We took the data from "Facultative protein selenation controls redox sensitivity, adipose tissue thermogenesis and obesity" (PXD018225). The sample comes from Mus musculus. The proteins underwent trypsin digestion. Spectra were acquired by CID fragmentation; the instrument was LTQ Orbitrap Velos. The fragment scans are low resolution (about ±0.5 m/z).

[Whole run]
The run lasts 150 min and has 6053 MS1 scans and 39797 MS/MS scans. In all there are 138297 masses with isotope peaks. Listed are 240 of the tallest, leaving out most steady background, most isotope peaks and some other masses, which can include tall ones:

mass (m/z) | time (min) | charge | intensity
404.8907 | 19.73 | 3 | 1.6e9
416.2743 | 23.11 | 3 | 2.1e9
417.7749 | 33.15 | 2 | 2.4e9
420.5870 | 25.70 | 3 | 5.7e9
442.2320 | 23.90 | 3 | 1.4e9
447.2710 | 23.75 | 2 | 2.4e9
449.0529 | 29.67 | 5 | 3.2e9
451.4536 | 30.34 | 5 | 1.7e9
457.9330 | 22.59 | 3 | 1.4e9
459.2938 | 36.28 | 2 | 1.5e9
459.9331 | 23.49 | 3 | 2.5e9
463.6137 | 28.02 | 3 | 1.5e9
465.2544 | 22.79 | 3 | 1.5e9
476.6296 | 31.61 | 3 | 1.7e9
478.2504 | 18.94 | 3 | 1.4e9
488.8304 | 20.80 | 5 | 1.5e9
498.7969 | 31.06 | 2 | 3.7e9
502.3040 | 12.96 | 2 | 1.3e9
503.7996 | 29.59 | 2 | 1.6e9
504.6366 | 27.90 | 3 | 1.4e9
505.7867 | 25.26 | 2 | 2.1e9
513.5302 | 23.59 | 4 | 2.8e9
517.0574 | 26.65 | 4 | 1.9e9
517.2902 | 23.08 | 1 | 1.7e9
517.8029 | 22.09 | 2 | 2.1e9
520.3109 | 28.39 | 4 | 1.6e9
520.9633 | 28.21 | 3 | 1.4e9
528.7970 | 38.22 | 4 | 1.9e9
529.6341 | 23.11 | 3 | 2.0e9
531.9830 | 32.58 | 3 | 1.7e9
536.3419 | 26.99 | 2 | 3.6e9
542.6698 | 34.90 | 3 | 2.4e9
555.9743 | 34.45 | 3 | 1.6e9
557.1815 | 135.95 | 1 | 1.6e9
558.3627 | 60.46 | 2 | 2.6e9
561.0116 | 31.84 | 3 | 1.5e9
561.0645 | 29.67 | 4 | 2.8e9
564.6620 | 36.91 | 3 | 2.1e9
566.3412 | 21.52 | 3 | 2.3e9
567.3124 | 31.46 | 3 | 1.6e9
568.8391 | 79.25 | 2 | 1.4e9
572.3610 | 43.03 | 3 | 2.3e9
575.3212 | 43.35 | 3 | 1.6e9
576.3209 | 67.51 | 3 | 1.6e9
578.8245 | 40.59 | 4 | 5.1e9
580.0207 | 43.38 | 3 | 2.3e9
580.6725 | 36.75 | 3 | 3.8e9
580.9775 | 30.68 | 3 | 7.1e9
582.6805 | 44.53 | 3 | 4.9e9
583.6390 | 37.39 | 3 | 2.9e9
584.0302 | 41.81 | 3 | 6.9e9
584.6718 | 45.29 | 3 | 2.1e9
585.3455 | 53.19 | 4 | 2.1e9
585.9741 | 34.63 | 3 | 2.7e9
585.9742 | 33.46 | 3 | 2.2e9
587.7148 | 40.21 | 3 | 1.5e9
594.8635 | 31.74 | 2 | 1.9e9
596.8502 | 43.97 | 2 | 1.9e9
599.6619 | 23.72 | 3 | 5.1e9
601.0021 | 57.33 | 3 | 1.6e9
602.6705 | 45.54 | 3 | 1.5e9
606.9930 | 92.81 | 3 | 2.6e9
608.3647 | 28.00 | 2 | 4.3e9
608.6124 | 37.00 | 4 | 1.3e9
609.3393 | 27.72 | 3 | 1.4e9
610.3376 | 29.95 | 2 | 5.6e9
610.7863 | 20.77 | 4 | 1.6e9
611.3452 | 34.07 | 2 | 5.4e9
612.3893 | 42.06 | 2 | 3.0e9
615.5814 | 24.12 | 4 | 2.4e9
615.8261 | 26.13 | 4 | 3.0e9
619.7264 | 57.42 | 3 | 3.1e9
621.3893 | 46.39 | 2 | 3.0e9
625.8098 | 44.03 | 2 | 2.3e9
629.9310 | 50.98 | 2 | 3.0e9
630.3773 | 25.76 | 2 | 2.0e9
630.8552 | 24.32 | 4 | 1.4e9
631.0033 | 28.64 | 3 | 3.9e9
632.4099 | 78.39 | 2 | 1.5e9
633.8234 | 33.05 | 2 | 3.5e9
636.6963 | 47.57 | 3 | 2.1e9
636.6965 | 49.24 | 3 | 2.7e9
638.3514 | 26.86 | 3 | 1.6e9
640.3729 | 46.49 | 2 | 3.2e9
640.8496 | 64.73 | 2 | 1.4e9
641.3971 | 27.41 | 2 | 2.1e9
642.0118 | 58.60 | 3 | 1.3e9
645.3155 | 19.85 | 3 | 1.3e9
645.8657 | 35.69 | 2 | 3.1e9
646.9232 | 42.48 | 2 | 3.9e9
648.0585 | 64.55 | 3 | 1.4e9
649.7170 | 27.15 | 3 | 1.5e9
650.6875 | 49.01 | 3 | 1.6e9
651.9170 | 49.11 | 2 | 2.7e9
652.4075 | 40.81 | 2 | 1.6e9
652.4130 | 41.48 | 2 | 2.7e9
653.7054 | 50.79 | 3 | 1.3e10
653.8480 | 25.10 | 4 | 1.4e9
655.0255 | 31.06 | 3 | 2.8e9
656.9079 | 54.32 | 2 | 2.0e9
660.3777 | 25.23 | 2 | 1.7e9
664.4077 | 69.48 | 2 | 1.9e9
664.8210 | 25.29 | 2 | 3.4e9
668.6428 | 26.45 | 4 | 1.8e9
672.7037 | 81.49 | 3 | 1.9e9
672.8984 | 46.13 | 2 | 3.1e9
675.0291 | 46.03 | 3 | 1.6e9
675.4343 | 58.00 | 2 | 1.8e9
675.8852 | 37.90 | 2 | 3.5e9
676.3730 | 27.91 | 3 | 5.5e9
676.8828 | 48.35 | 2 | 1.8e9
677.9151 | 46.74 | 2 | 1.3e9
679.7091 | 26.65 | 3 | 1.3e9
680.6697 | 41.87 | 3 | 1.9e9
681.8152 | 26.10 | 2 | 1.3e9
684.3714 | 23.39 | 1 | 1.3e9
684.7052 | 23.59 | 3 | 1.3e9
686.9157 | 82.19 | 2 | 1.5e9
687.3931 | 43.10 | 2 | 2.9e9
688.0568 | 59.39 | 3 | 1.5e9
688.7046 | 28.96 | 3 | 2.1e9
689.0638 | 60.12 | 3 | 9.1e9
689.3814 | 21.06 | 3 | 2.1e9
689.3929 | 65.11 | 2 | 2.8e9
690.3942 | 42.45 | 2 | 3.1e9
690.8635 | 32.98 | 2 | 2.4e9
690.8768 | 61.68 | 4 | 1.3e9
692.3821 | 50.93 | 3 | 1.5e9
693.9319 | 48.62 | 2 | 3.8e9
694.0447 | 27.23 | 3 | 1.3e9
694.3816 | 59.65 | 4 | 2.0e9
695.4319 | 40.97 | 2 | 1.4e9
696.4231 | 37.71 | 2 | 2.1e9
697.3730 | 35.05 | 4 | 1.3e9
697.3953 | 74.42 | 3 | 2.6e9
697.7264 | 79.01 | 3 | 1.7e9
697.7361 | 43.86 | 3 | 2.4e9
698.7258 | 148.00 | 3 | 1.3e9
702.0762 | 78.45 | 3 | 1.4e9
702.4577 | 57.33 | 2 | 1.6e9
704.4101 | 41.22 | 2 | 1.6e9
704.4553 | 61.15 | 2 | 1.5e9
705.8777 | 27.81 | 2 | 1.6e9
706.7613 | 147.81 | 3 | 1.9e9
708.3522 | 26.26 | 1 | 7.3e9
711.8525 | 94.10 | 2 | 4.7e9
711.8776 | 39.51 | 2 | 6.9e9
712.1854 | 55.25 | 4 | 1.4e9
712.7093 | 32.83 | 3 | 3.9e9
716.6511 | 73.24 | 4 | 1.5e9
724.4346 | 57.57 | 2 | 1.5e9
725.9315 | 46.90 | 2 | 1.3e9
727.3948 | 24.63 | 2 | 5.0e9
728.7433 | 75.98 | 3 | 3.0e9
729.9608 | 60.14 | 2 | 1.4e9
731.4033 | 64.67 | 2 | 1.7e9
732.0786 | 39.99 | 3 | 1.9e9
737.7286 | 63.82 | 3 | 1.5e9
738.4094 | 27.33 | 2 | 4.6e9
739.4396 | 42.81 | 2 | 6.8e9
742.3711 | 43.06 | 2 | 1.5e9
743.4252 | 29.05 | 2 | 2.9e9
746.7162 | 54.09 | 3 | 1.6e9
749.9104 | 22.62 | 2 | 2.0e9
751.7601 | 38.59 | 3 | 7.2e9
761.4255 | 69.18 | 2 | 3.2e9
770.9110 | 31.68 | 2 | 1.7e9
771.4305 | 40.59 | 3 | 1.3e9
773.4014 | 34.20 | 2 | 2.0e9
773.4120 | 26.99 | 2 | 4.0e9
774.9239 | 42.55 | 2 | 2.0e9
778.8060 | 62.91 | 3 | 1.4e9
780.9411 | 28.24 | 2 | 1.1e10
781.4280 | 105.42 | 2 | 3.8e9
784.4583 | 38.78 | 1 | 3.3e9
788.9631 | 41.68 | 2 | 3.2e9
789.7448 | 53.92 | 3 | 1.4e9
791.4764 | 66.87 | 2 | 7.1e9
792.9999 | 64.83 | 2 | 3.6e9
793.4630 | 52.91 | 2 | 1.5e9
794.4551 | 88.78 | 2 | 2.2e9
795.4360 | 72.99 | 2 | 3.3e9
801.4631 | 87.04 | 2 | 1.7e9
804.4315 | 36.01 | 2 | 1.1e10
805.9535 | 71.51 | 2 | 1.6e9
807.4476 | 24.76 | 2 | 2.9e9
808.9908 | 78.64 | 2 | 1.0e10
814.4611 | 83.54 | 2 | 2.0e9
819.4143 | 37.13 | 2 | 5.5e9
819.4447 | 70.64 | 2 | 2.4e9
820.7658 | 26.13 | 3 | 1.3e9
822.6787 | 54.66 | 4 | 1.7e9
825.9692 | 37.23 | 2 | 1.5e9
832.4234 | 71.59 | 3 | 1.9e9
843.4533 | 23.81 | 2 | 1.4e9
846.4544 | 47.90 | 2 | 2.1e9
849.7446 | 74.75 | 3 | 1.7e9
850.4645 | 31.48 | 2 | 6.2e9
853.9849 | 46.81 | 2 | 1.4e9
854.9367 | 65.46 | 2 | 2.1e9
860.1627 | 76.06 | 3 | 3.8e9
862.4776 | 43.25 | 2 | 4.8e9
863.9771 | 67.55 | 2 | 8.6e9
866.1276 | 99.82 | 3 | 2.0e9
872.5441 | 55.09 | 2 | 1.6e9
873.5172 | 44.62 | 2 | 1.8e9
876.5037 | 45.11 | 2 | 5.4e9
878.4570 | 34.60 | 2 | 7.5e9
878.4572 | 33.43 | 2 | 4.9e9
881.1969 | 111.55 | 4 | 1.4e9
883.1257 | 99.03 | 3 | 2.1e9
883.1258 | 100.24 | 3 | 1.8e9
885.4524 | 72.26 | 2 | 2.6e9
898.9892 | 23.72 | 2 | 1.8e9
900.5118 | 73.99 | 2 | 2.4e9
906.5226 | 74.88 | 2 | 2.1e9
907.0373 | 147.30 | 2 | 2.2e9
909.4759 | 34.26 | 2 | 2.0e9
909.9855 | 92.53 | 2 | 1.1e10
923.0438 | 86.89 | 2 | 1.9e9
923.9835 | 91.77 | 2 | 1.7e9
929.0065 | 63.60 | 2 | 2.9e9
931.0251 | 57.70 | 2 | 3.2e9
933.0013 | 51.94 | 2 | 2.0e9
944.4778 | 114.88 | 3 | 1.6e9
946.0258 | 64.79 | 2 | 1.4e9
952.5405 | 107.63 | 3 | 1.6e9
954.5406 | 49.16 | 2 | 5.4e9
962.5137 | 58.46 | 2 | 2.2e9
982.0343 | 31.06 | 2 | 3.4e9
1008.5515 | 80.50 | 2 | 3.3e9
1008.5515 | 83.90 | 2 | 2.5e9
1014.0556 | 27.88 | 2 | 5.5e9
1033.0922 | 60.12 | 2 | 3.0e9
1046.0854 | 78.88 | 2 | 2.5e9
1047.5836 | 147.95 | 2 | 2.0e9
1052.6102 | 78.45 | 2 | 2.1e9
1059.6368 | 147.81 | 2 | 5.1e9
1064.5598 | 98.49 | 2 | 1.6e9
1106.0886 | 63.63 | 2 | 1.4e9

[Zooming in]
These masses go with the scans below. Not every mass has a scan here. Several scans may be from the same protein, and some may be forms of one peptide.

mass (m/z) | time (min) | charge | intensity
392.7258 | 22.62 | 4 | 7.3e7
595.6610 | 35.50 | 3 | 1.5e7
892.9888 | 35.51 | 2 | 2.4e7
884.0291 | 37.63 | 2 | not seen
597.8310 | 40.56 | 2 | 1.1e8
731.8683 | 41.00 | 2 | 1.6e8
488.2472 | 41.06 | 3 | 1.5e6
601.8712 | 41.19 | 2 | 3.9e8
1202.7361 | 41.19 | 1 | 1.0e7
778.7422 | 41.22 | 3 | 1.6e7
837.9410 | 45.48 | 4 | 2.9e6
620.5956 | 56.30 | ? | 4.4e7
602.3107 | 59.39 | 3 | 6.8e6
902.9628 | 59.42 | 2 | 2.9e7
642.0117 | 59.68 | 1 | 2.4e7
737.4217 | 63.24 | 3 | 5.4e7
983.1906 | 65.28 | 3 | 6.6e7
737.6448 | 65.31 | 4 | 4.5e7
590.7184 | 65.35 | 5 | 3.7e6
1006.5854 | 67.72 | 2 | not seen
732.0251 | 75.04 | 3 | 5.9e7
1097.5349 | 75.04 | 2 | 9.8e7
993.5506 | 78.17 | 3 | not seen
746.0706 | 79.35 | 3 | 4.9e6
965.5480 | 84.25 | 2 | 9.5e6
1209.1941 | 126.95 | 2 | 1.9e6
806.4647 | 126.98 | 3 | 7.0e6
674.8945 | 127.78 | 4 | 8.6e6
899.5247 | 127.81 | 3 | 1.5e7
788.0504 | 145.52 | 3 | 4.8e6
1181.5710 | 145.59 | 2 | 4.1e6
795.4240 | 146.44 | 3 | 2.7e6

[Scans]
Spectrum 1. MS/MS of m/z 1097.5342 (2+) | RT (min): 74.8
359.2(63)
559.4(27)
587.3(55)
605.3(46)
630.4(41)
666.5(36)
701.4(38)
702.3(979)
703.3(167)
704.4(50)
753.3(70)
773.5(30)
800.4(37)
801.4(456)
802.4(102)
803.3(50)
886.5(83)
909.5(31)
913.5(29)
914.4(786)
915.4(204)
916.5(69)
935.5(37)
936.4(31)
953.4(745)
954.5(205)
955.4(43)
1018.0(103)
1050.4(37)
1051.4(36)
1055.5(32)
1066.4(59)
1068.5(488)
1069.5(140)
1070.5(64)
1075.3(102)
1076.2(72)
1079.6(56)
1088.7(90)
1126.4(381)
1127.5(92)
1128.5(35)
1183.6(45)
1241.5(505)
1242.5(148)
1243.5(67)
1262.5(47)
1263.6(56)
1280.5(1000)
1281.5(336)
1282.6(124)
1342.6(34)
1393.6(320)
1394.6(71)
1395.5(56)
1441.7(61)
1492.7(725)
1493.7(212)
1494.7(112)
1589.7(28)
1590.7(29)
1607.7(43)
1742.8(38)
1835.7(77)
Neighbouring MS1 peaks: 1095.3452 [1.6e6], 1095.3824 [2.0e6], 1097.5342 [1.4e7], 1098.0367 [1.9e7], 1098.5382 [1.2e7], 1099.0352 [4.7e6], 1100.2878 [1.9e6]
Assigned peaks: 666.5 y(5), 753.3 y(6) +S, 953.4 y(8) +TV, 1068.5 y(9) +D, 1183.6 y(10) +D, 1280.5 y(11) +P, 1393.6 y(12) +L, 1492.7 y(13) +V, 1607.7 y(14) +D, 1835.7 y(15) +C[Nethylmaleimide], 359.2 b(1) +[TMT6plex]-E, 587.3 b(2) +C[Nethylmaleimide], 702.3 b(3) +D, 801.4 b(4) +V, 914.4 b(5) +L, 1126.4 b(7) +PD, 1241.5 b(8) +D, 1342.6 b(9) +T, 1441.7 b(10) +V, 1742.8 b(13) +STL, 935.5 y(8)-H2O, 1050.4 y(9)-H2O, 1262.5 y(11)-H2O, 1263.6 y(11)-NH3, 1589.7 y(14)-H2O, 909.5 y(15)-H2O²⁺, 559.4 a(2), 773.5 a(4), 886.5 a(5), 1088.7 parent-H2O²⁺, 703.3 b(3) 13C, 802.4 b(4) 13C, 915.4 b(5) 13C, 954.5 y(8) 13C, 1069.5 y(9) 13C, 1127.5 b(7) 13C, 1242.5 b(8) 13C, 1281.5 y(11) 13C, 1394.6 y(12) 13C, 1493.7 y(13) 13C
Best match: [TMT6plex]-EC[Nethylmaleimide]DVLPDDTVSTLYNR
Estimated confidence: 99%

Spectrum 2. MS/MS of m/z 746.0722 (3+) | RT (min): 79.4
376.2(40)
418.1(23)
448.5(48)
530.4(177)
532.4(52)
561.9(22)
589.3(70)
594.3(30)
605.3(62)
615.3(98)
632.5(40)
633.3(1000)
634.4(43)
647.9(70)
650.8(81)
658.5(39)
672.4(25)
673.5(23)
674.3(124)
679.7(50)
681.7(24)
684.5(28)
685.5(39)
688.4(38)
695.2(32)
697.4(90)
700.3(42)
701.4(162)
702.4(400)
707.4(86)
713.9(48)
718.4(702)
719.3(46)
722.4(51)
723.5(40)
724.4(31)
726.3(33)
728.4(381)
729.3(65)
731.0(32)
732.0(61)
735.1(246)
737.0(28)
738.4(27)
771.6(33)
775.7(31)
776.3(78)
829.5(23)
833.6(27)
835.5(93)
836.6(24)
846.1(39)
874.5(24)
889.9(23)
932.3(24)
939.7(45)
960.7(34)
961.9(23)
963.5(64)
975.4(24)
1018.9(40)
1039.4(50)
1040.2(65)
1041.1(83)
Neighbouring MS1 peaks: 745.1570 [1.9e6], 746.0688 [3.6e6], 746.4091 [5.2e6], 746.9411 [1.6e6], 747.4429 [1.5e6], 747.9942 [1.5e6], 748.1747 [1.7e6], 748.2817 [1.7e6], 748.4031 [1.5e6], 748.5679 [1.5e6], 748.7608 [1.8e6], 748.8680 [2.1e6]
Assigned peaks: no ion series assigned
Best match: unidentified

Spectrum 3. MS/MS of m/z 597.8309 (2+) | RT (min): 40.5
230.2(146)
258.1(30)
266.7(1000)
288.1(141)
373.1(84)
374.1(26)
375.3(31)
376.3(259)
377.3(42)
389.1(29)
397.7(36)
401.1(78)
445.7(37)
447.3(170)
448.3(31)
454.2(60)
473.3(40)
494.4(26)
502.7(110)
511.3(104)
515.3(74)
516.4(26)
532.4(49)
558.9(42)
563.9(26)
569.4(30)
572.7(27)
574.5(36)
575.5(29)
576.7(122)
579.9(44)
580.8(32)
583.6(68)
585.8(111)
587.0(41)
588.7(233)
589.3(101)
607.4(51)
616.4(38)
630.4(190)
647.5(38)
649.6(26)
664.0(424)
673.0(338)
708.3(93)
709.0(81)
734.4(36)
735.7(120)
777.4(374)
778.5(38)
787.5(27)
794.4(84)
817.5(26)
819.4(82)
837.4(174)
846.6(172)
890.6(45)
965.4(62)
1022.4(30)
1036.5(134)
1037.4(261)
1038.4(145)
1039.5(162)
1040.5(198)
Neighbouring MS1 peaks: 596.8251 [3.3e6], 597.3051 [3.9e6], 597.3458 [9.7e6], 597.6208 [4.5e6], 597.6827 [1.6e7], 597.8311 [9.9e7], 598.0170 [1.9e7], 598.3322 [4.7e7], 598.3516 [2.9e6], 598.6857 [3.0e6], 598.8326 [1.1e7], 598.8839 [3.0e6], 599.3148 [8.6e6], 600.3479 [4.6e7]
Assigned peaks: 376.3 y(1) +K[TMT6plex], 532.4 y(2) +R, 647.5 y(3) +D, 794.4 y(4) +F, 454.2 y(5)²⁺ +I, 511.3 y(6)²⁺ +N, 288.1 b(2) +[Acetyl]-MN, 401.1 b(3) +I, 819.4 b(6) +FDR, 515.3 y(2)-NH3, 630.4 y(3)-NH3, 777.4 y(4)-NH3, 890.6 y(5)-NH3, 373.1 a(3), 588.7 parent-H2O²⁺, 377.3 y(1) 13C, 516.4 y(2)-NH3 13C, 778.5 y(4)-NH3 13C
Best match: [Acetyl]-MNIFDRK[TMT6plex]
Estimated confidence: 99%

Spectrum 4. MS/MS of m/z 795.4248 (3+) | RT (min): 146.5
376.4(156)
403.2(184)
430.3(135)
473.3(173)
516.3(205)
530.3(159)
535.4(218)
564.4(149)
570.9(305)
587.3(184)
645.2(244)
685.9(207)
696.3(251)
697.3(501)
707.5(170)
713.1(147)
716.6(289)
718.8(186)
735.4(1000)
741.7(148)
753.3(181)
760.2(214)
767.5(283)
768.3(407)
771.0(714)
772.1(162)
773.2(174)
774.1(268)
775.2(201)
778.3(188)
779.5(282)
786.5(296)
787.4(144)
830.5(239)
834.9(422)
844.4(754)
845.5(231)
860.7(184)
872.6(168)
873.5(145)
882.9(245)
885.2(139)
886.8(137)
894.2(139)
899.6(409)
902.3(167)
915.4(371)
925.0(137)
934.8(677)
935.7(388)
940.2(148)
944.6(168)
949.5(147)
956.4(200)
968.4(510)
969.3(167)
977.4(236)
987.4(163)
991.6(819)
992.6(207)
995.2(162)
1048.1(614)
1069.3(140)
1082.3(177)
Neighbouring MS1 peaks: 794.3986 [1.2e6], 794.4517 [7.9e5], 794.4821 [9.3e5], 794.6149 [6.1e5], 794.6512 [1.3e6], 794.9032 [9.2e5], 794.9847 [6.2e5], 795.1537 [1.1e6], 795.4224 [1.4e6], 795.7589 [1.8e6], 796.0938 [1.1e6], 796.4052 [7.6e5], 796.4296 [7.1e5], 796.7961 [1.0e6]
Assigned peaks: 403.2 y(3) +LDR, 516.3 y(4) +L, 587.3 y(5) +A, 844.4 y(8) +GAE, 915.4 y(9) +A, 779.5 y(15)²⁺, 872.6 y(17)²⁺ +AD, 956.4 b(7), 685.9 b(11)²⁺, 735.4 b(12)²⁺ +V, 771.0 b(13)²⁺ +A, 834.9 b(15)²⁺ +GA, 899.6 b(16)²⁺ +E, 934.8 b(17)²⁺ +A, 991.6 b(18)²⁺ +L, 1048.1 b(19)²⁺ +L, 845.5 y(8) 13C
Best match: [TMT6plex]-ALINADELAN[Deamidated]DVAGAEALLDR
Estimated confidence: 95%

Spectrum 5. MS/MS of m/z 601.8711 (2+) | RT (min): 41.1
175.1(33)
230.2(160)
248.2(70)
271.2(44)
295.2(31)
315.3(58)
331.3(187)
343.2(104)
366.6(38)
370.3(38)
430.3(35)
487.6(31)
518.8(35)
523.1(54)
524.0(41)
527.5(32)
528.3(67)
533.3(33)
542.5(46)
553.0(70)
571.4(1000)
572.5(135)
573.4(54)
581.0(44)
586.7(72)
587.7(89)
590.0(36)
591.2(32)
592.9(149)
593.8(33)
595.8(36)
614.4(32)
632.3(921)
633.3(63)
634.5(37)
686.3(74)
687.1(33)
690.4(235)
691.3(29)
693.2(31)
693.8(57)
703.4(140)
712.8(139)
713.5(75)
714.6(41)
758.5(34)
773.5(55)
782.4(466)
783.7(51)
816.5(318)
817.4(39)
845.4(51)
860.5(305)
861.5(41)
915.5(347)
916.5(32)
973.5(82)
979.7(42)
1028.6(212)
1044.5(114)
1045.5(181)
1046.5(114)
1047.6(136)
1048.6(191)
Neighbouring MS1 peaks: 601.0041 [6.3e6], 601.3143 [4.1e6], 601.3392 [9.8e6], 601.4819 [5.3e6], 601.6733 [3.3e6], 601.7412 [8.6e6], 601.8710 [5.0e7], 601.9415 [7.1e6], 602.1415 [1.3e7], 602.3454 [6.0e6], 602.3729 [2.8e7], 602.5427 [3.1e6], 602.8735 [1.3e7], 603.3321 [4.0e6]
Assigned peaks: 175.1 y(1) +R, 571.4 y(5), 773.5 y(7) +SD, 860.5 y(8) +S, 343.2 b(1) +[TMT6plex]-L, 430.3 b(2) +S, 632.3 b(4) +SD, 703.4 b(5) +A, 816.5 b(6) +L, 915.5 b(7) +V, 1028.6 b(8) +L, 271.2 y(2)-NH3, 370.3 y(3)-NH3, 614.4 b(4)-H2O, 315.3 a(1), 592.9 parent-H2O²⁺, 572.5 y(5) 13C, 633.3 b(4) 13C, 817.4 b(6) 13C, 861.5 y(8) 13C, 916.5 b(7) 13C
Best match: [TMT6plex]-LSSDALVLR
Estimated confidence: 99%

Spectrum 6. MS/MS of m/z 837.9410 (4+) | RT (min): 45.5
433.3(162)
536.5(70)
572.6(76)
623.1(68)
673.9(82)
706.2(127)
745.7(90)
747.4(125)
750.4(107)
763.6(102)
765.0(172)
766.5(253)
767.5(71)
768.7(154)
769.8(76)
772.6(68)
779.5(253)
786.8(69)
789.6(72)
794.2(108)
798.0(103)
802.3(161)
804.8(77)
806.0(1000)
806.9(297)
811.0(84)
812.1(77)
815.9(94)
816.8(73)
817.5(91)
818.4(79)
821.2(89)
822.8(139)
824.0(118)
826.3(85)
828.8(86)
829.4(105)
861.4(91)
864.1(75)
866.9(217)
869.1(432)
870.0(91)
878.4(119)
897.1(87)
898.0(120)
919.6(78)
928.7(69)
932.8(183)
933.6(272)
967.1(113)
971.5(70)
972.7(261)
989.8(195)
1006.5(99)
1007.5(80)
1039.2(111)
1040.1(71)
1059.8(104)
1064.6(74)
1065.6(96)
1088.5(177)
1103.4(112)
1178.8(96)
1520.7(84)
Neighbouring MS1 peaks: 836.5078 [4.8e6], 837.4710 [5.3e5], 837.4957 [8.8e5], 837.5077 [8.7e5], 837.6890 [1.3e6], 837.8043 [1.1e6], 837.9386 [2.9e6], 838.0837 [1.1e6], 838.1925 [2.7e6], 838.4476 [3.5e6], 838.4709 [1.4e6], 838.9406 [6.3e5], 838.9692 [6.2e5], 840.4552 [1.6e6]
Assigned peaks: no ion series assigned
Best match: unidentified

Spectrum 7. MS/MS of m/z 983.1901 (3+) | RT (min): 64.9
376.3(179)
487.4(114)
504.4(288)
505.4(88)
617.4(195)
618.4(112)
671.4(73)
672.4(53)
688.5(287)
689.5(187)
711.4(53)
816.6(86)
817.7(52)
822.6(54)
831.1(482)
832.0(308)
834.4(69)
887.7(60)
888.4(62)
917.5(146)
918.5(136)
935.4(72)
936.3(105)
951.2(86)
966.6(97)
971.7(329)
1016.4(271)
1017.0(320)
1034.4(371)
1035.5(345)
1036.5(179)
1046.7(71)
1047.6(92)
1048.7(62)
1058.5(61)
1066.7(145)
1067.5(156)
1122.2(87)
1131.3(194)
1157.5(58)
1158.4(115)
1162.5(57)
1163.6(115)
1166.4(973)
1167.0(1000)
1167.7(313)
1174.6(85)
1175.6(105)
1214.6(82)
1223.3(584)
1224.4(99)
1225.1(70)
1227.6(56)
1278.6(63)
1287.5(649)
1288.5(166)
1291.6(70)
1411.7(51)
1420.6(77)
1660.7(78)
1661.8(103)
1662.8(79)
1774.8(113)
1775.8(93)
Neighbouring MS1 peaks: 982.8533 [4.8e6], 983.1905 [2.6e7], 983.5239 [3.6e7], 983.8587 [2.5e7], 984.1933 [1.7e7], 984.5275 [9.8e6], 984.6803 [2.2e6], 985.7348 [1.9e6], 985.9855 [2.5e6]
Assigned peaks: 376.3 y(1) +K[TMT6plex], 504.4 y(2) +Q, 617.4 y(3) +L, 688.5 y(4) +A, 816.6 y(5) +Q, 917.5 y(6) +T, 1046.7 y(7) +E, 1174.6 y(8) +Q, 1287.5 y(9) +L, 834.4 b(5), 935.4 b(6) +T, 1034.4 b(7) +V, 1162.5 b(8) +Q, 1660.7 b(12), 831.1 b(12)²⁺, 887.7 b(13)²⁺ +L, 1066.7 b(16)²⁺ +QET, 1166.4 b(18)²⁺ +QA, 487.4 y(2)-NH3, 671.4 y(4)-NH3, 1016.4 b(15)²⁺ or b(7)-H2O, 505.4 y(2) 13C, 817.7 y(5) 13C, 1288.5 y(9) 13C
Best match: [TMT6plex]-SEEMQTVQQEQILQETQALQK[TMT6plex]
Estimated confidence: 99%

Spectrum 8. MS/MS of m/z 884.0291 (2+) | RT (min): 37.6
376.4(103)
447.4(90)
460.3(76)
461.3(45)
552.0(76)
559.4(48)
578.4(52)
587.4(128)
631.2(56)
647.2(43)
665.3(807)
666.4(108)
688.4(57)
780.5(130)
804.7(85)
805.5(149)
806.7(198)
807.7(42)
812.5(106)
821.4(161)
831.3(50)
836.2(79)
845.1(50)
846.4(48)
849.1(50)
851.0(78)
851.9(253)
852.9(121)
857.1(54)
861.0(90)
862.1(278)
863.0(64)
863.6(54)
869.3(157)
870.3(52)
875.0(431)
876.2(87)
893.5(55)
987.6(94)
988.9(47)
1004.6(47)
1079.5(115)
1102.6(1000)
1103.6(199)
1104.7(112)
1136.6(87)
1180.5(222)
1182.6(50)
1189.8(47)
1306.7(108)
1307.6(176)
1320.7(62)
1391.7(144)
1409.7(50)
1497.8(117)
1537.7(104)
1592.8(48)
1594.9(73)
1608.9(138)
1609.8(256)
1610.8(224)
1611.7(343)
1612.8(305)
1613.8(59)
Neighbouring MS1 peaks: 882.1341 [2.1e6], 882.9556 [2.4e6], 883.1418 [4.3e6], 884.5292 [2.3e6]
Assigned peaks: 376.4 y(1) +K[TMT6plex], 578.4 y(3) +MA, 665.3 y(4) +S, 780.5 y(5) +D, 893.5 y(6) +L, 1079.5 y(7) +W, 1180.5 y(8) +T, 587.4 b(1) +[TMT6plex]-K[TMT6plex], 688.4 b(2) +T, 987.6 b(4) +WL, 1102.6 b(5) +D, 1189.8 b(6) +S, 1320.7 b(7) +M, 1391.7 b(8) +A, 559.4 a(1), 846.4 a(3), 447.4 y(2) or y(6)²⁺, 875.0 parent-H2O²⁺, 666.4 y(4) 13C, 1103.6 b(5) 13C
Best match: [TMT6plex]-K[TMT6plex]TWLDSMAK[TMT6plex]
Estimated confidence: 99%

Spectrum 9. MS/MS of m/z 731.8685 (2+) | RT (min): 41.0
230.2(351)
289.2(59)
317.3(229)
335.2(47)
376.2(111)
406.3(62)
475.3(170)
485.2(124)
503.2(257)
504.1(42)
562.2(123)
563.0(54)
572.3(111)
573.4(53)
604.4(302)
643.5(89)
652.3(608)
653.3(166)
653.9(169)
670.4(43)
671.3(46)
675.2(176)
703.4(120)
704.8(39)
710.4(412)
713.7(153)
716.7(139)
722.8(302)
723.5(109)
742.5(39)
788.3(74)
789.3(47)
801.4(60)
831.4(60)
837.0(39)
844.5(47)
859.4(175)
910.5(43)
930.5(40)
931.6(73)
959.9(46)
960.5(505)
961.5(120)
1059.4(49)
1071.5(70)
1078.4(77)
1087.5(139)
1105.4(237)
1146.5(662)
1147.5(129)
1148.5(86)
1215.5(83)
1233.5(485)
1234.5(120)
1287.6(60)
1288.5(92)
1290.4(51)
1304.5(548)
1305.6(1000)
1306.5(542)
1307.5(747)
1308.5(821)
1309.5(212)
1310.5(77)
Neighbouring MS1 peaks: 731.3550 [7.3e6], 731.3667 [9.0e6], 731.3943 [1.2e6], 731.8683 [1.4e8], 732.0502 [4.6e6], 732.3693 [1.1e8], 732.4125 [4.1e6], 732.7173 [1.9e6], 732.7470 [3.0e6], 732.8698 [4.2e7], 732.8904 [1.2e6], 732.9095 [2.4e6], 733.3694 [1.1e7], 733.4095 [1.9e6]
Assigned peaks: 376.2 y(1) +K[TMT6plex], 604.4 y(2) +C[Nethylmaleimide], 675.2 y(3) +A, 960.5 y(5) +C[Nethylmaleimide]G, 1146.5 y(6) +W, 317.3 b(1) +[TMT6plex]-S, 503.2 b(2) +W, 788.3 b(4) +C[Nethylmaleimide]G, 859.4 b(5) +A, 1087.5 b(6) +C[Nethylmaleimide], 485.2 b(2)-H2O, 289.2 a(1), 475.3 a(2), 703.4 a(3), 831.4 a(5), 1059.4 a(6), 722.8 parent-H2O²⁺, 504.1 b(2) 13C, 789.3 b(4) 13C, 961.5 y(5) 13C, 1147.5 y(6) 13C
Best match: [TMT6plex]-SWC[Nethylmaleimide]GAC[Nethylmaleimide]K[TMT6plex]
Estimated confidence: 90%

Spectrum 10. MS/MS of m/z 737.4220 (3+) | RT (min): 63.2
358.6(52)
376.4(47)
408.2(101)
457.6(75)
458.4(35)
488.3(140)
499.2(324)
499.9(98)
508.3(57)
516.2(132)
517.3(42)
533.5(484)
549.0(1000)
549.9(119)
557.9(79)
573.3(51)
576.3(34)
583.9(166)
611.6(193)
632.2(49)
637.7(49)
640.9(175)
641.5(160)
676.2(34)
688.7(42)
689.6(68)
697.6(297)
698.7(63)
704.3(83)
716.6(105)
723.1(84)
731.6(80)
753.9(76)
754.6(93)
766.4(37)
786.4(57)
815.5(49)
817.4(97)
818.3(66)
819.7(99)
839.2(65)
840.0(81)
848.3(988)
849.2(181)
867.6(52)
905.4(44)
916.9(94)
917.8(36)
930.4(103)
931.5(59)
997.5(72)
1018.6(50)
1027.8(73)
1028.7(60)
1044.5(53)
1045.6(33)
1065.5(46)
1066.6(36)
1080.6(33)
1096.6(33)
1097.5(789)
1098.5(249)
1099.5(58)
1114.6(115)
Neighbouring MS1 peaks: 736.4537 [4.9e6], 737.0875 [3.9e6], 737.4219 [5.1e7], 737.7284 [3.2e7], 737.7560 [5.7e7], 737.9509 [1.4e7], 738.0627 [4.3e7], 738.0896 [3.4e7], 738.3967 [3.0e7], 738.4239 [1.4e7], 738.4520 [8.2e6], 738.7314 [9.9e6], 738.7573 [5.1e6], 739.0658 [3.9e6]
Assigned peaks: 376.4 y(1) +K[TMT6plex], 533.5 y(7)²⁺, 704.3 y(10)²⁺ +LNN, 516.2 b(7)²⁺, 786.4 b(5)-NH3, 817.4 b(12)-NH3²⁺ or b(12)-H2O²⁺
Best match: [TMT6plex]-NLMNTLNNLHQQLAK[TMT6plex]
Estimated confidence: 50%
Lower-ranked matches: anything else, probability 50%

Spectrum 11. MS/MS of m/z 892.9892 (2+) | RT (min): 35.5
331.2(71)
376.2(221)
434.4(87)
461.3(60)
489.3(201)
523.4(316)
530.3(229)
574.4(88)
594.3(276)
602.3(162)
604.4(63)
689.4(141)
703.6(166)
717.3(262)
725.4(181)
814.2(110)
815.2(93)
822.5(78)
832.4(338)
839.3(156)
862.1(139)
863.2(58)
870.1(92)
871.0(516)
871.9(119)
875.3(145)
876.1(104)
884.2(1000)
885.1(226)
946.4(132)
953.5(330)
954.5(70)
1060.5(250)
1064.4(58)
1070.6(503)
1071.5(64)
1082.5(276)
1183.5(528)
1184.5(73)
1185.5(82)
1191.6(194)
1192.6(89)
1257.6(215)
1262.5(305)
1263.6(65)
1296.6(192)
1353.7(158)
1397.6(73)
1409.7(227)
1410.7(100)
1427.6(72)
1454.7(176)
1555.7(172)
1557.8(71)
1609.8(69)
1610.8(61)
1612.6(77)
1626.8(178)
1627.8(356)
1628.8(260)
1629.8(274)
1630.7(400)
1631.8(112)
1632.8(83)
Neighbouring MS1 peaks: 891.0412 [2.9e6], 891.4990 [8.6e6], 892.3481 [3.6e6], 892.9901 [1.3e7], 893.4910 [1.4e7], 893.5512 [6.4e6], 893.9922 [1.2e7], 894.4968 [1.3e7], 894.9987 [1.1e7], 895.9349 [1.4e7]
Assigned peaks: 376.2 y(1) +K[TMT6plex], 523.4 y(2) +F, 594.3 y(3) +A, 725.4 y(4) +M, 839.3 y(5) +N, 953.5 y(6) +N, 1082.5 y(7) +E, 1183.5 y(8) +T, 1296.6 y(9) +L, 1397.6 y(10) +T, 1454.7 y(11) +G, 331.2 b(1) +[TMT6plex]-T, 489.3 b(3) +GT, 602.3 b(4) +L, 703.6 b(5) +T, 832.4 b(6) +E, 946.4 b(7) +N, 1060.5 b(8) +N, 1191.6 b(9) +M, 1262.5 b(10) +A, 1409.7 b(11) +F, 822.5 y(5)-NH3, 1064.4 y(7)-H2O, 461.3 a(3), 574.4 a(4), 884.2 parent-H2O²⁺, 954.5 y(6) 13C, 1184.5 y(8) 13C, 1192.6 b(9) 13C, 1263.6 b(10) 13C, 1410.7 b(11) 13C
Best match: [TMT6plex]-TGTLTENNMAFK[TMT6plex]
Estimated confidence: 99%

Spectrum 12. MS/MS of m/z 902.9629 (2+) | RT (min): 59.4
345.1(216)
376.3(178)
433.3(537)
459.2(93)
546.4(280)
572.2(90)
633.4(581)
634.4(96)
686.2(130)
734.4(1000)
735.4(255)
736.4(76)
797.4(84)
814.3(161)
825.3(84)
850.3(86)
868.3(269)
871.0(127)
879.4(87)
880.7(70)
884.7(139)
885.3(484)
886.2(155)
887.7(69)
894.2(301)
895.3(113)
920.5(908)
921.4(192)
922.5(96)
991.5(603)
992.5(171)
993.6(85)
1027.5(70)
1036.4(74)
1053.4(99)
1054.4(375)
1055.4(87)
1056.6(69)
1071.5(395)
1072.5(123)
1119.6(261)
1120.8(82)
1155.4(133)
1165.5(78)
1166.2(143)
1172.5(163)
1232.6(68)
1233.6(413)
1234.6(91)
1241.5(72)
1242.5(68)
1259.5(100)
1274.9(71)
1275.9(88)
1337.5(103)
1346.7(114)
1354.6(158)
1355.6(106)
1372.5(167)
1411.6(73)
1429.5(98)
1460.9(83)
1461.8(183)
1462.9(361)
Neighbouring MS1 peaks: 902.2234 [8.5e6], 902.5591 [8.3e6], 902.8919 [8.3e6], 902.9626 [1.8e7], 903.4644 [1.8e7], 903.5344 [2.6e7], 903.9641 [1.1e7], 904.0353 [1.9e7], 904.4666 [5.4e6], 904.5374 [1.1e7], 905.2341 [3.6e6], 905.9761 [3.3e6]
Assigned peaks: 376.3 y(1) +K[TMT6plex], 433.3 y(2) +G, 546.4 y(3) +L, 633.4 y(4) +S, 734.4 y(5) +T, 920.5 y(6) +W, 991.5 y(7) +A, 1119.6 y(8) +Q, 1233.6 y(9) +N, 1346.7 y(10) +L, 459.2 b(3) +C[Nethylmaleimide]TE, 572.2 b(4) +L, 686.2 b(5) +N, 814.3 b(6) +Q, 885.3 b(7) +A, 1071.5 b(8) +W, 1172.5 b(9) +T, 1259.5 b(10) +S, 1372.5 b(11) +L, 1429.5 b(12) +G, 797.4 b(6)-NH3, 868.3 b(7)-NH3, 1053.4 b(8)-H2O, 1054.4 b(8)-NH3, 1155.4 b(9)-NH3, 1241.5 b(10)-H2O, 1354.6 b(11)-H2O, 1411.6 b(12)-H2O, 894.2 parent-H2O²⁺, 634.4 y(4) 13C, 735.4 y(5) 13C, 886.2 b(7) 13C, 921.4 y(6) 13C, 992.5 y(7) 13C, 1055.4 b(8)-NH3 13C, 1072.5 b(8) 13C, 1120.8 y(8) 13C, 1234.6 y(9) 13C
Best match: C[Nethylmaleimide]TELNQAWTSLGK[TMT6plex]
Estimated confidence: 99%

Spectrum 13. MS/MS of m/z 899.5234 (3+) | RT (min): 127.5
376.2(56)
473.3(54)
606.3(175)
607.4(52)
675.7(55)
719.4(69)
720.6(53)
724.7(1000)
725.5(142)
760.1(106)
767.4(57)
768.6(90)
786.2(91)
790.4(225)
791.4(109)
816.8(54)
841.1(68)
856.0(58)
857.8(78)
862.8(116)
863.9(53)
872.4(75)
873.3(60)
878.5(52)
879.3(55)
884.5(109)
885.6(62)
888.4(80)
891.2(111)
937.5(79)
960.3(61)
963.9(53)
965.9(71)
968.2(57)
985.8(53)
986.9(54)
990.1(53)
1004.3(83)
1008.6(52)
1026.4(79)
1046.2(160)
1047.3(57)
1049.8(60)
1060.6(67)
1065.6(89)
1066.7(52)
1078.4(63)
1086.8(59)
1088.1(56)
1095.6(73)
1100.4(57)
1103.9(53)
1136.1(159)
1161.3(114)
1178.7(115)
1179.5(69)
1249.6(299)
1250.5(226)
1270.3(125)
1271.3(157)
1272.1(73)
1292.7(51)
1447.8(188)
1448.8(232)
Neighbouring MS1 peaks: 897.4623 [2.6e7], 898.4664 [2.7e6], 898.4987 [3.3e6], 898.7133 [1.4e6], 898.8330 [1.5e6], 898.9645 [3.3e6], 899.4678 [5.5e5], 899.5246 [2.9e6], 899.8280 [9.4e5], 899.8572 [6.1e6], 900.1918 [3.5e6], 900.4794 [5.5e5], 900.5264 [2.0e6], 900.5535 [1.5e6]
Assigned peaks: 376.2 y(1) +K[TMT6plex], 767.4 y(4) +MFI, 1447.8 y(8), 724.7 y(8)²⁺, 760.1 y(9)²⁺ +A, 1046.2 y(14)²⁺, 606.3 b(4), 719.4 b(5) +L, 790.4 b(6) +A, 937.5 b(7) +F, 1065.6 b(8) +Q, 1178.7 b(9) +L, 1249.6 b(10) +A, 1161.3 b(17)²⁺, 878.5 y(5)-H2O, 473.3 b(3)-H2O, 607.4 b(4) 13C, 791.4 b(6) 13C, 1066.7 b(8) 13C, 1179.5 b(9) 13C, 1250.5 b(10) 13C
Best match: [TMT6plex]-GGFDLAFQLAPPK[TMT6plex]EMFIK[TMT6plex]
Estimated confidence: 99%

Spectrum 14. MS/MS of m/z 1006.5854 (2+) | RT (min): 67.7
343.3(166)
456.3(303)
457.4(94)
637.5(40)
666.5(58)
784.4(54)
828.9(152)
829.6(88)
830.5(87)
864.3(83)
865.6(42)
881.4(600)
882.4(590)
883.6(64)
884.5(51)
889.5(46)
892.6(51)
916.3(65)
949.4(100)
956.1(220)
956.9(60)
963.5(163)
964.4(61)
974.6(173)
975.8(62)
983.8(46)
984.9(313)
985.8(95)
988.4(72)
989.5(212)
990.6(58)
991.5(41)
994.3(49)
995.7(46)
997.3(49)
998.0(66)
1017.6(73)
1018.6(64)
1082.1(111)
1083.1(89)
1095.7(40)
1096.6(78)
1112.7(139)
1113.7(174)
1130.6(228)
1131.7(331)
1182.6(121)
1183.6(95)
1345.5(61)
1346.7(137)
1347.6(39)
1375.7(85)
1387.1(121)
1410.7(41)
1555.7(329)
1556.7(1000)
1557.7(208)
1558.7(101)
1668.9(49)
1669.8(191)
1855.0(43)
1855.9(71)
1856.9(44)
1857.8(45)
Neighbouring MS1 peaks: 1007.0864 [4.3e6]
Assigned peaks: 1017.6 y(6), 1131.7 y(7) +N, 1556.7 y(11), 1669.8 y(12) +I, 343.3 b(1) +[TMT6plex]-L, 456.3 b(2) +I, 784.4 b(5) +GDR, 881.4 b(6) +P, 995.7 b(7) +N, 1096.6 b(8) +T, 1113.7 y(7)-H2O, 457.4 b(2) 13C, 1557.7 y(11) 13C
Best match: [TMT6plex]-LIGDRPNTYIYTK[TMT6plex]
Estimated confidence: 60%
Lower-ranked matches: anything else, probability 40%

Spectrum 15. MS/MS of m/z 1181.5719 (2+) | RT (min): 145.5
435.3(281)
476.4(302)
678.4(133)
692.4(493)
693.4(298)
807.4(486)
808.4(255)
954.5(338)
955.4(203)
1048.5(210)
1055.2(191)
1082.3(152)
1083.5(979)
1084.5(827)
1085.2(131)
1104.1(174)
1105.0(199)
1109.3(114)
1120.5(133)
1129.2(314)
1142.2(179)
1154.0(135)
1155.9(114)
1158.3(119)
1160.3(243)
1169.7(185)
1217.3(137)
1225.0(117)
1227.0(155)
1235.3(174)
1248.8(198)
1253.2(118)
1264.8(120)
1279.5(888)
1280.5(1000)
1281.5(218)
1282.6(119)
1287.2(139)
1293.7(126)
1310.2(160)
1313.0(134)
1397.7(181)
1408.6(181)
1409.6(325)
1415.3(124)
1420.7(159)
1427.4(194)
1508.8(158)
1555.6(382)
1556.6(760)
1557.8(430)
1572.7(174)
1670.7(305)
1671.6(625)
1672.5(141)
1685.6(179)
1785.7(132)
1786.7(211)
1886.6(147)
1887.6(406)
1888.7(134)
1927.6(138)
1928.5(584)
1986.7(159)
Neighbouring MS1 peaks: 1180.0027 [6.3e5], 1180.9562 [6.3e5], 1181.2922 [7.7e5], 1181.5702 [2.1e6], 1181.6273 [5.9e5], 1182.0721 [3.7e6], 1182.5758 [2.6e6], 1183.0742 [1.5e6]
Assigned peaks: 435.3 y(3) +FIR, 692.4 y(6) +AAD, 1279.5 y(10), 1555.6 y(12) +FE, 1785.7 y(14) +TE, 476.4 b(2) +[TMT6plex]-FV, 678.4 b(4) +TT, 1083.5 b(7) +EFE, 1670.7 b(11), 807.4 y(7) or b(5), 954.5 y(8) or b(6), 1408.6 b(9) or y(11), 1084.5 b(7) 13C
Best match: [TMT6plex]-FVTTEFEPC[Nethylmaleimide]FDAADFIR
Estimated confidence: 99%

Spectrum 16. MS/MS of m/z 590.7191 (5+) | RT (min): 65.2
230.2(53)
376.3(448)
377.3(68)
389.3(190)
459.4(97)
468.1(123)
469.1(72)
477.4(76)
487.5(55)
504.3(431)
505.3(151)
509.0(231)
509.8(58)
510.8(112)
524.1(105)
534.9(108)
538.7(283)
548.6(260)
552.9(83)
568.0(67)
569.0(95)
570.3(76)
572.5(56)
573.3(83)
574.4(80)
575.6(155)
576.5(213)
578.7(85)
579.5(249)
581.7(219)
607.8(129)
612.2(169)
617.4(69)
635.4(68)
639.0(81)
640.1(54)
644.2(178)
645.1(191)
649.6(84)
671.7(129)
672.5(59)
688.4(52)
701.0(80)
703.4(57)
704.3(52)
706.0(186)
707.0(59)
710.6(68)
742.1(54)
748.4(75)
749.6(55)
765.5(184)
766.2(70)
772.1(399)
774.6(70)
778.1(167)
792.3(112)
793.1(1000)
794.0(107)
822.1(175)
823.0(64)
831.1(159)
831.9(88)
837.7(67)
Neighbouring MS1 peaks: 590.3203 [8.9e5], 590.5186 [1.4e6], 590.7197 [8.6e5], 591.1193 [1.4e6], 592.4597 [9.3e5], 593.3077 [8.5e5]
Assigned peaks: 376.3 y(1) +K[TMT6plex], 504.3 y(2) +Q, 617.4 y(3) +L, 524.1 y(7)²⁺, 701.0 y(10)²⁺ +ILQ, 710.6 b(10)²⁺, 831.1 b(12)²⁺ +QI, 822.1 b(12)-H2O²⁺, 377.3 y(1) 13C, 505.3 y(2) 13C
Best match: [TMT6plex]-SEEMQTVQQEQILQETQALQK[TMT6plex] isolated at M+2
Estimated confidence: 98%

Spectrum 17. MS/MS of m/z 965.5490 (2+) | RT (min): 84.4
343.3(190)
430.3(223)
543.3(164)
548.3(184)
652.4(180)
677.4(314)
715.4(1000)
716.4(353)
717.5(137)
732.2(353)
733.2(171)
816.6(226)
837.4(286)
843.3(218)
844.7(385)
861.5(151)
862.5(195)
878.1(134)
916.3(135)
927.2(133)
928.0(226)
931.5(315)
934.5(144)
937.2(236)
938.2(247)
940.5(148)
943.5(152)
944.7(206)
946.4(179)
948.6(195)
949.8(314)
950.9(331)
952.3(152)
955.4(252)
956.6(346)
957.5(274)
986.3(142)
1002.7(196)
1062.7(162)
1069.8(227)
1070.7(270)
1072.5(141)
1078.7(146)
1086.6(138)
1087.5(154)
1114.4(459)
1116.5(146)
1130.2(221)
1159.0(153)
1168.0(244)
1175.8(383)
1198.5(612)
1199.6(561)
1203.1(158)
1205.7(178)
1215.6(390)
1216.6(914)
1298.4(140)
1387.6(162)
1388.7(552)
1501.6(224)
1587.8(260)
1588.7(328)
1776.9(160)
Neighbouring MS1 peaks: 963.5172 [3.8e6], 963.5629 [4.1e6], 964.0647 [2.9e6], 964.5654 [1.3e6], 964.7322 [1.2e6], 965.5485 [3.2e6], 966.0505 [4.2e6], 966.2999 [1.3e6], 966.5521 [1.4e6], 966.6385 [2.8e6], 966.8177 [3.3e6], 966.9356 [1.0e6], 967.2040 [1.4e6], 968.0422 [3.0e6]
Assigned peaks: 732.2 y(7), 861.5 y(8) +E, 1087.5 y(10) +IL, 1215.6 y(11) +Q, 1387.6 y(13) +GD, 1587.8 y(15) +SL, 343.3 b(1) +[TMT6plex]-L, 430.3 b(2) +S, 543.3 b(3) +L, 715.4 b(5) +GD, 843.3 b(6) +Q, 1069.8 b(8) +IL, 1198.5 b(9) +E, 716.4 b(5) 13C, 733.2 y(7) 13C, 1199.6 b(9) 13C
Best match: [TMT6plex]-LSLGDQILEVNGSSLR
Estimated confidence: 99%

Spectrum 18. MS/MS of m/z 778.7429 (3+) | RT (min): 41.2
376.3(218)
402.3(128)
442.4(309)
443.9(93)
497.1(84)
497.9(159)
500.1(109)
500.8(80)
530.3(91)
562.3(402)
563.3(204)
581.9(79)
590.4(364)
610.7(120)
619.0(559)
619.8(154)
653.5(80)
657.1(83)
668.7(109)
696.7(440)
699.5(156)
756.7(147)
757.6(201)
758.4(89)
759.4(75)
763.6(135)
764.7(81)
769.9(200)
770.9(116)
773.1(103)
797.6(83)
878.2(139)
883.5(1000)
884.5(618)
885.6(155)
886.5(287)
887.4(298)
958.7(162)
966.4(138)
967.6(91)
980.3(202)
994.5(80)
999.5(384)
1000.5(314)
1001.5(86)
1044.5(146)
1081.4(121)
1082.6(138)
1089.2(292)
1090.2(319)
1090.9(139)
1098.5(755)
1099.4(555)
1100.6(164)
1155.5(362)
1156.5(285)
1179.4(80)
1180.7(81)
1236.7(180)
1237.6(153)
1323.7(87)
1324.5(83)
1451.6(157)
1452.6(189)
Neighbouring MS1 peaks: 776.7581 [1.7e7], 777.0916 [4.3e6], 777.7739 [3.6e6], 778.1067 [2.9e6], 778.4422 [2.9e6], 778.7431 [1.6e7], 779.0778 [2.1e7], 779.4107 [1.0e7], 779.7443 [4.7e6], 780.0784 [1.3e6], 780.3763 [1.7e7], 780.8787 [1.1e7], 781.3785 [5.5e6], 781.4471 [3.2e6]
Assigned peaks: 376.3 y(1) +K[TMT6plex], 562.3 y(2) +W, 699.5 y(3) +H, 883.5 y(5) +PS, 442.4 y(5)²⁺, 1082.6 y(7) +AQ, 1179.4 y(8) +P, 590.4 y(8)²⁺, 1236.7 y(9) +G, 619.0 y(9)²⁺, 668.7 y(10)²⁺ +V, 402.3 b(2) +[TMT6plex]-GD, 530.3 b(3) +Q, 886.5 b(5) +C[Nethylmaleimide]Q, 999.5 b(6) +L, 1098.5 b(7) +V, 1155.5 b(8) +G, 1323.7 b(10) +PA, 1451.6 b(11) +Q, 887.4 b(14)²⁺ +PSH, 980.3 b(15)²⁺ +W, 994.5 y(6)-NH3, 653.5 b(10)-H2O²⁺, 773.1 parent-H2O³⁺, 884.5 y(5) 13C, 1099.4 b(7) 13C, 1156.5 b(8) 13C, 1237.6 y(9) 13C, 1324.5 b(10) 13C
Best match: [TMT6plex]-GDQC[Nethylmaleimide]QLVGPAQPSHWK[TMT6plex]
Estimated confidence: 99%

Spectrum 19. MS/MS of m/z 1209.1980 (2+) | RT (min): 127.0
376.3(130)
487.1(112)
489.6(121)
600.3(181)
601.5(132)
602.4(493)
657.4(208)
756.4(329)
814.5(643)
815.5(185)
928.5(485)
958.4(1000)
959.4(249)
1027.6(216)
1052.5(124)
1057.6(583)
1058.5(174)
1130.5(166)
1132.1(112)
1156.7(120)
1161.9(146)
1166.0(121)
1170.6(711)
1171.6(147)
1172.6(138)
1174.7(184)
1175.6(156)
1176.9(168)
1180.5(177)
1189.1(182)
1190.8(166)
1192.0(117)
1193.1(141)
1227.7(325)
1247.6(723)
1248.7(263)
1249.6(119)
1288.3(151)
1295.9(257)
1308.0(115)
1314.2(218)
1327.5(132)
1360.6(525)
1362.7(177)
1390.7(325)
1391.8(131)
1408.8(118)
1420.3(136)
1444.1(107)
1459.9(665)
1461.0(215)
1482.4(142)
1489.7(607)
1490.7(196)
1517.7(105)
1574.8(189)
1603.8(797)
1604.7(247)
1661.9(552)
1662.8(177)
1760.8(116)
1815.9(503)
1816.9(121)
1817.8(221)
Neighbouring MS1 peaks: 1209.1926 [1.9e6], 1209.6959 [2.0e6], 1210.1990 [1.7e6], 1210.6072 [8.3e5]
Assigned peaks: 376.3 y(1) +K[TMT6plex], 602.4 y(3) +LL, 814.5 y(5) +PD, 928.5 y(6) +N, 1027.6 y(7) +V, 1247.6 y(9) +GY, 1360.6 y(10) +L, 1459.9 y(11) +V, 1574.8 y(12) +D, 1661.9 y(13) +S, 1817.8 y(15) +GV, 487.1 b(2) +[TMT6plex]-QE, 600.3 b(3) +L, 657.4 b(4) +G, 756.4 b(5) +V, 958.4 b(7) +SD, 1057.6 b(8) +V, 1170.6 b(9) +L, 1227.7 b(10) +G, 1390.7 b(11) +Y, 1489.7 b(12) +V, 1603.8 b(13) +N, 1815.9 b(15) +PD, 815.5 y(5) 13C, 959.4 b(7) 13C, 1058.5 b(8) 13C, 1171.6 b(9) 13C, 1248.7 y(9) 13C, 1391.8 b(11) 13C, 1461.0 y(11) 13C, 1490.7 b(12) 13C, 1604.7 b(13) 13C, 1662.8 y(13) 13C, 1816.9 b(15) 13C
Best match: [TMT6plex]-QELGVSDVLGYVNPDLLK[TMT6plex]
Estimated confidence: 99%

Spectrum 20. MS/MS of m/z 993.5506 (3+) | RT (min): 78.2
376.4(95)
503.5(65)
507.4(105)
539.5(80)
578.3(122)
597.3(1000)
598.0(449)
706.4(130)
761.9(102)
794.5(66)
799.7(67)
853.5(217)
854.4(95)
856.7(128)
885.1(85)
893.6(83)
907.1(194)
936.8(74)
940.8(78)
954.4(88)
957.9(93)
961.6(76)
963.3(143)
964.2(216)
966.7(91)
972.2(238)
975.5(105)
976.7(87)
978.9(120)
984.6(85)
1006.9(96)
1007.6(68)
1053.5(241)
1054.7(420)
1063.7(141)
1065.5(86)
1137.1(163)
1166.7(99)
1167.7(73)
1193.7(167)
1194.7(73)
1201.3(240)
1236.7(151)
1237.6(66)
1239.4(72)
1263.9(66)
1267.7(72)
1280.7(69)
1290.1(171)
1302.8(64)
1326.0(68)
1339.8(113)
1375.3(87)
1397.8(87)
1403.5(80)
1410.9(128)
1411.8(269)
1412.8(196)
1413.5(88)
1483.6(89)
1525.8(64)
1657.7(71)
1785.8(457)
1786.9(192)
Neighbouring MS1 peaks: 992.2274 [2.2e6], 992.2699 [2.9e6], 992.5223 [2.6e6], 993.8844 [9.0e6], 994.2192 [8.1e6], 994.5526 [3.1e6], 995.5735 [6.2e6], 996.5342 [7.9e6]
Assigned peaks: 376.4 y(1) +K[TMT6plex], 507.4 y(2) +M, 578.3 y(3) +A, 706.4 y(4) +Q, 853.5 y(5) +F, 1053.5 y(7) +SL, 1166.7 y(8) +I, 1267.7 y(9) +T, 1525.8 y(12) +SGN, 1785.8 y(14) +PY, 893.6 y(14)²⁺, 1290.1 y(19)²⁺, 1339.8 y(20)²⁺ +V, 1193.7 b(7), 597.3 b(7)²⁺, 799.7 b(11)²⁺, 856.7 b(12)²⁺ +N, 907.1 b(13)²⁺ +T, 963.3 b(14)²⁺ +I, 1006.9 b(15)²⁺ +S, 1063.7 b(16)²⁺ +L, 1137.1 b(17)²⁺ +F, 1201.3 b(18)²⁺ +Q, 1236.7 b(19)²⁺ +A, 761.9 b(10)-H2O²⁺, 1054.7 b(16)-H2O²⁺, 854.4 y(5) 13C, 1167.7 y(8) 13C, 1194.7 b(7) 13C, 1786.9 y(14) 13C
Best match: [TMT6plex]-AVTGYK[TMT6plex]DPYSGNTISLFQAMK[TMT6plex]
Estimated confidence: 99%

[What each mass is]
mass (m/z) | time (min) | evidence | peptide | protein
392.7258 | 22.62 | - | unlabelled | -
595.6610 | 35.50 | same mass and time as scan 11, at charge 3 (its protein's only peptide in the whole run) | [TMT6plex]-TGTLTENNMAFK[TMT6plex] | Atp11a (rests on one peptide)
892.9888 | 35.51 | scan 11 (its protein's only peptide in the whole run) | [TMT6plex]-TGTLTENNMAFK[TMT6plex] | Atp11a (rests on one peptide)
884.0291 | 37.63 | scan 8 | [TMT6plex]-K[TMT6plex]TWLDSMAK[TMT6plex] | Dock11
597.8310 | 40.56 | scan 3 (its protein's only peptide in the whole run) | [Acetyl]-MNIFDRK[TMT6plex] | Tmbim6 (rests on one peptide)
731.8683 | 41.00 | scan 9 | [TMT6plex]-SWC[Nethylmaleimide]GAC[Nethylmaleimide]K[TMT6plex] | Txndc12
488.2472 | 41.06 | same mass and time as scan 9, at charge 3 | [TMT6plex]-SWC[Nethylmaleimide]GAC[Nethylmaleimide]K[TMT6plex] | Txndc12
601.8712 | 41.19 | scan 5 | [TMT6plex]-LSSDALVLR | Ufsp2
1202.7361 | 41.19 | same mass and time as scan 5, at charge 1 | [TMT6plex]-LSSDALVLR | Ufsp2
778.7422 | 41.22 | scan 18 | [TMT6plex]-GDQC[Nethylmaleimide]QLVGPAQPSHWK[TMT6plex] | Plec
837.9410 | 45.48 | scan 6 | unlabelled | -
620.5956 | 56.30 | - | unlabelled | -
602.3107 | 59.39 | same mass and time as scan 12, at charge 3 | C[Nethylmaleimide]TELNQAWTSLGK[TMT6plex] | Sptan1
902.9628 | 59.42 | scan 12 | C[Nethylmaleimide]TELNQAWTSLGK[TMT6plex] | Sptan1
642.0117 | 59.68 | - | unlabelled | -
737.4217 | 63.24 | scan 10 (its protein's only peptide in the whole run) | [TMT6plex]-NLMNTLNNLHQQLAK[TMT6plex] (uncertain) | Dennd4a, if the peptide is right (rests on one peptide)
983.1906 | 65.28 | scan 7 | [TMT6plex]-SEEMQTVQQEQILQETQALQK[TMT6plex] | Plec
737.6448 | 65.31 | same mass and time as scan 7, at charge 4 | [TMT6plex]-SEEMQTVQQEQILQETQALQK[TMT6plex] | Plec
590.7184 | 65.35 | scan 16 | [TMT6plex]-SEEMQTVQQEQILQETQALQK[TMT6plex] isolated at M+2 | Plec
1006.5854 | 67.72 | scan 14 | [TMT6plex]-LIGDRPNTYIYTK[TMT6plex] (uncertain) | Far1, if the peptide is right
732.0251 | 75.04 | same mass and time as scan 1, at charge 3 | [TMT6plex]-EC[Nethylmaleimide]DVLPDDTVSTLYNR | Aldh1l1
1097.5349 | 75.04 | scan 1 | [TMT6plex]-EC[Nethylmaleimide]DVLPDDTVSTLYNR | Aldh1l1
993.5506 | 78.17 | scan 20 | [TMT6plex]-AVTGYK[TMT6plex]DPYSGNTISLFQAMK[TMT6plex] | Plec
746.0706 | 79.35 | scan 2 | unlabelled | -
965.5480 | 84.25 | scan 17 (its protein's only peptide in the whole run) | [TMT6plex]-LSLGDQILEVNGSSLR | Radil (rests on one peptide)
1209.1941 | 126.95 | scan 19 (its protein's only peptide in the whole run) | [TMT6plex]-QELGVSDVLGYVNPDLLK[TMT6plex] | Tmem127 (rests on one peptide)
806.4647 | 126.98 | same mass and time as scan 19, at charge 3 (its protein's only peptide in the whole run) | [TMT6plex]-QELGVSDVLGYVNPDLLK[TMT6plex] | Tmem127 (rests on one peptide)
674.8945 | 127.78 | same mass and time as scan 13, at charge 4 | [TMT6plex]-GGFDLAFQLAPPK[TMT6plex]EMFIK[TMT6plex] | Ufsp2
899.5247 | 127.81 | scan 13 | [TMT6plex]-GGFDLAFQLAPPK[TMT6plex]EMFIK[TMT6plex] | Ufsp2
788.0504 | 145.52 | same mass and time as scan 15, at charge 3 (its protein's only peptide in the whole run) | [TMT6plex]-FVTTEFEPC[Nethylmaleimide]FDAADFIR | Gatm (rests on one peptide)
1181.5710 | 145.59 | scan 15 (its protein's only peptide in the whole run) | [TMT6plex]-FVTTEFEPC[Nethylmaleimide]FDAADFIR | Gatm (rests on one peptide)
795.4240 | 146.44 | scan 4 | [TMT6plex]-ALINADELAN[Deamidated]DVAGAEALLDR | Sptan1

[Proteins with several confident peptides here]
- Scans 4 and 12: 2 peptides of Spectrin alpha chain, non-erythrocytic 1 (Sptan1, P16546). These scans cover residues 382-402 and 1314-1326 of its 2472 residues.
- Scans 5 and 13: 2 peptides of Ufm1-specific protease 2 (Ufsp2, Q99K23). These scans cover residues 9-26 and 40-48 of its 461 residues.
- Scans 7, 16, 18 and 20: 3 peptides of Plectin (Plec, Q9QXS1). These scans cover residues 970-985, 2618-2638 and 3576-3596 of its 4691 residues.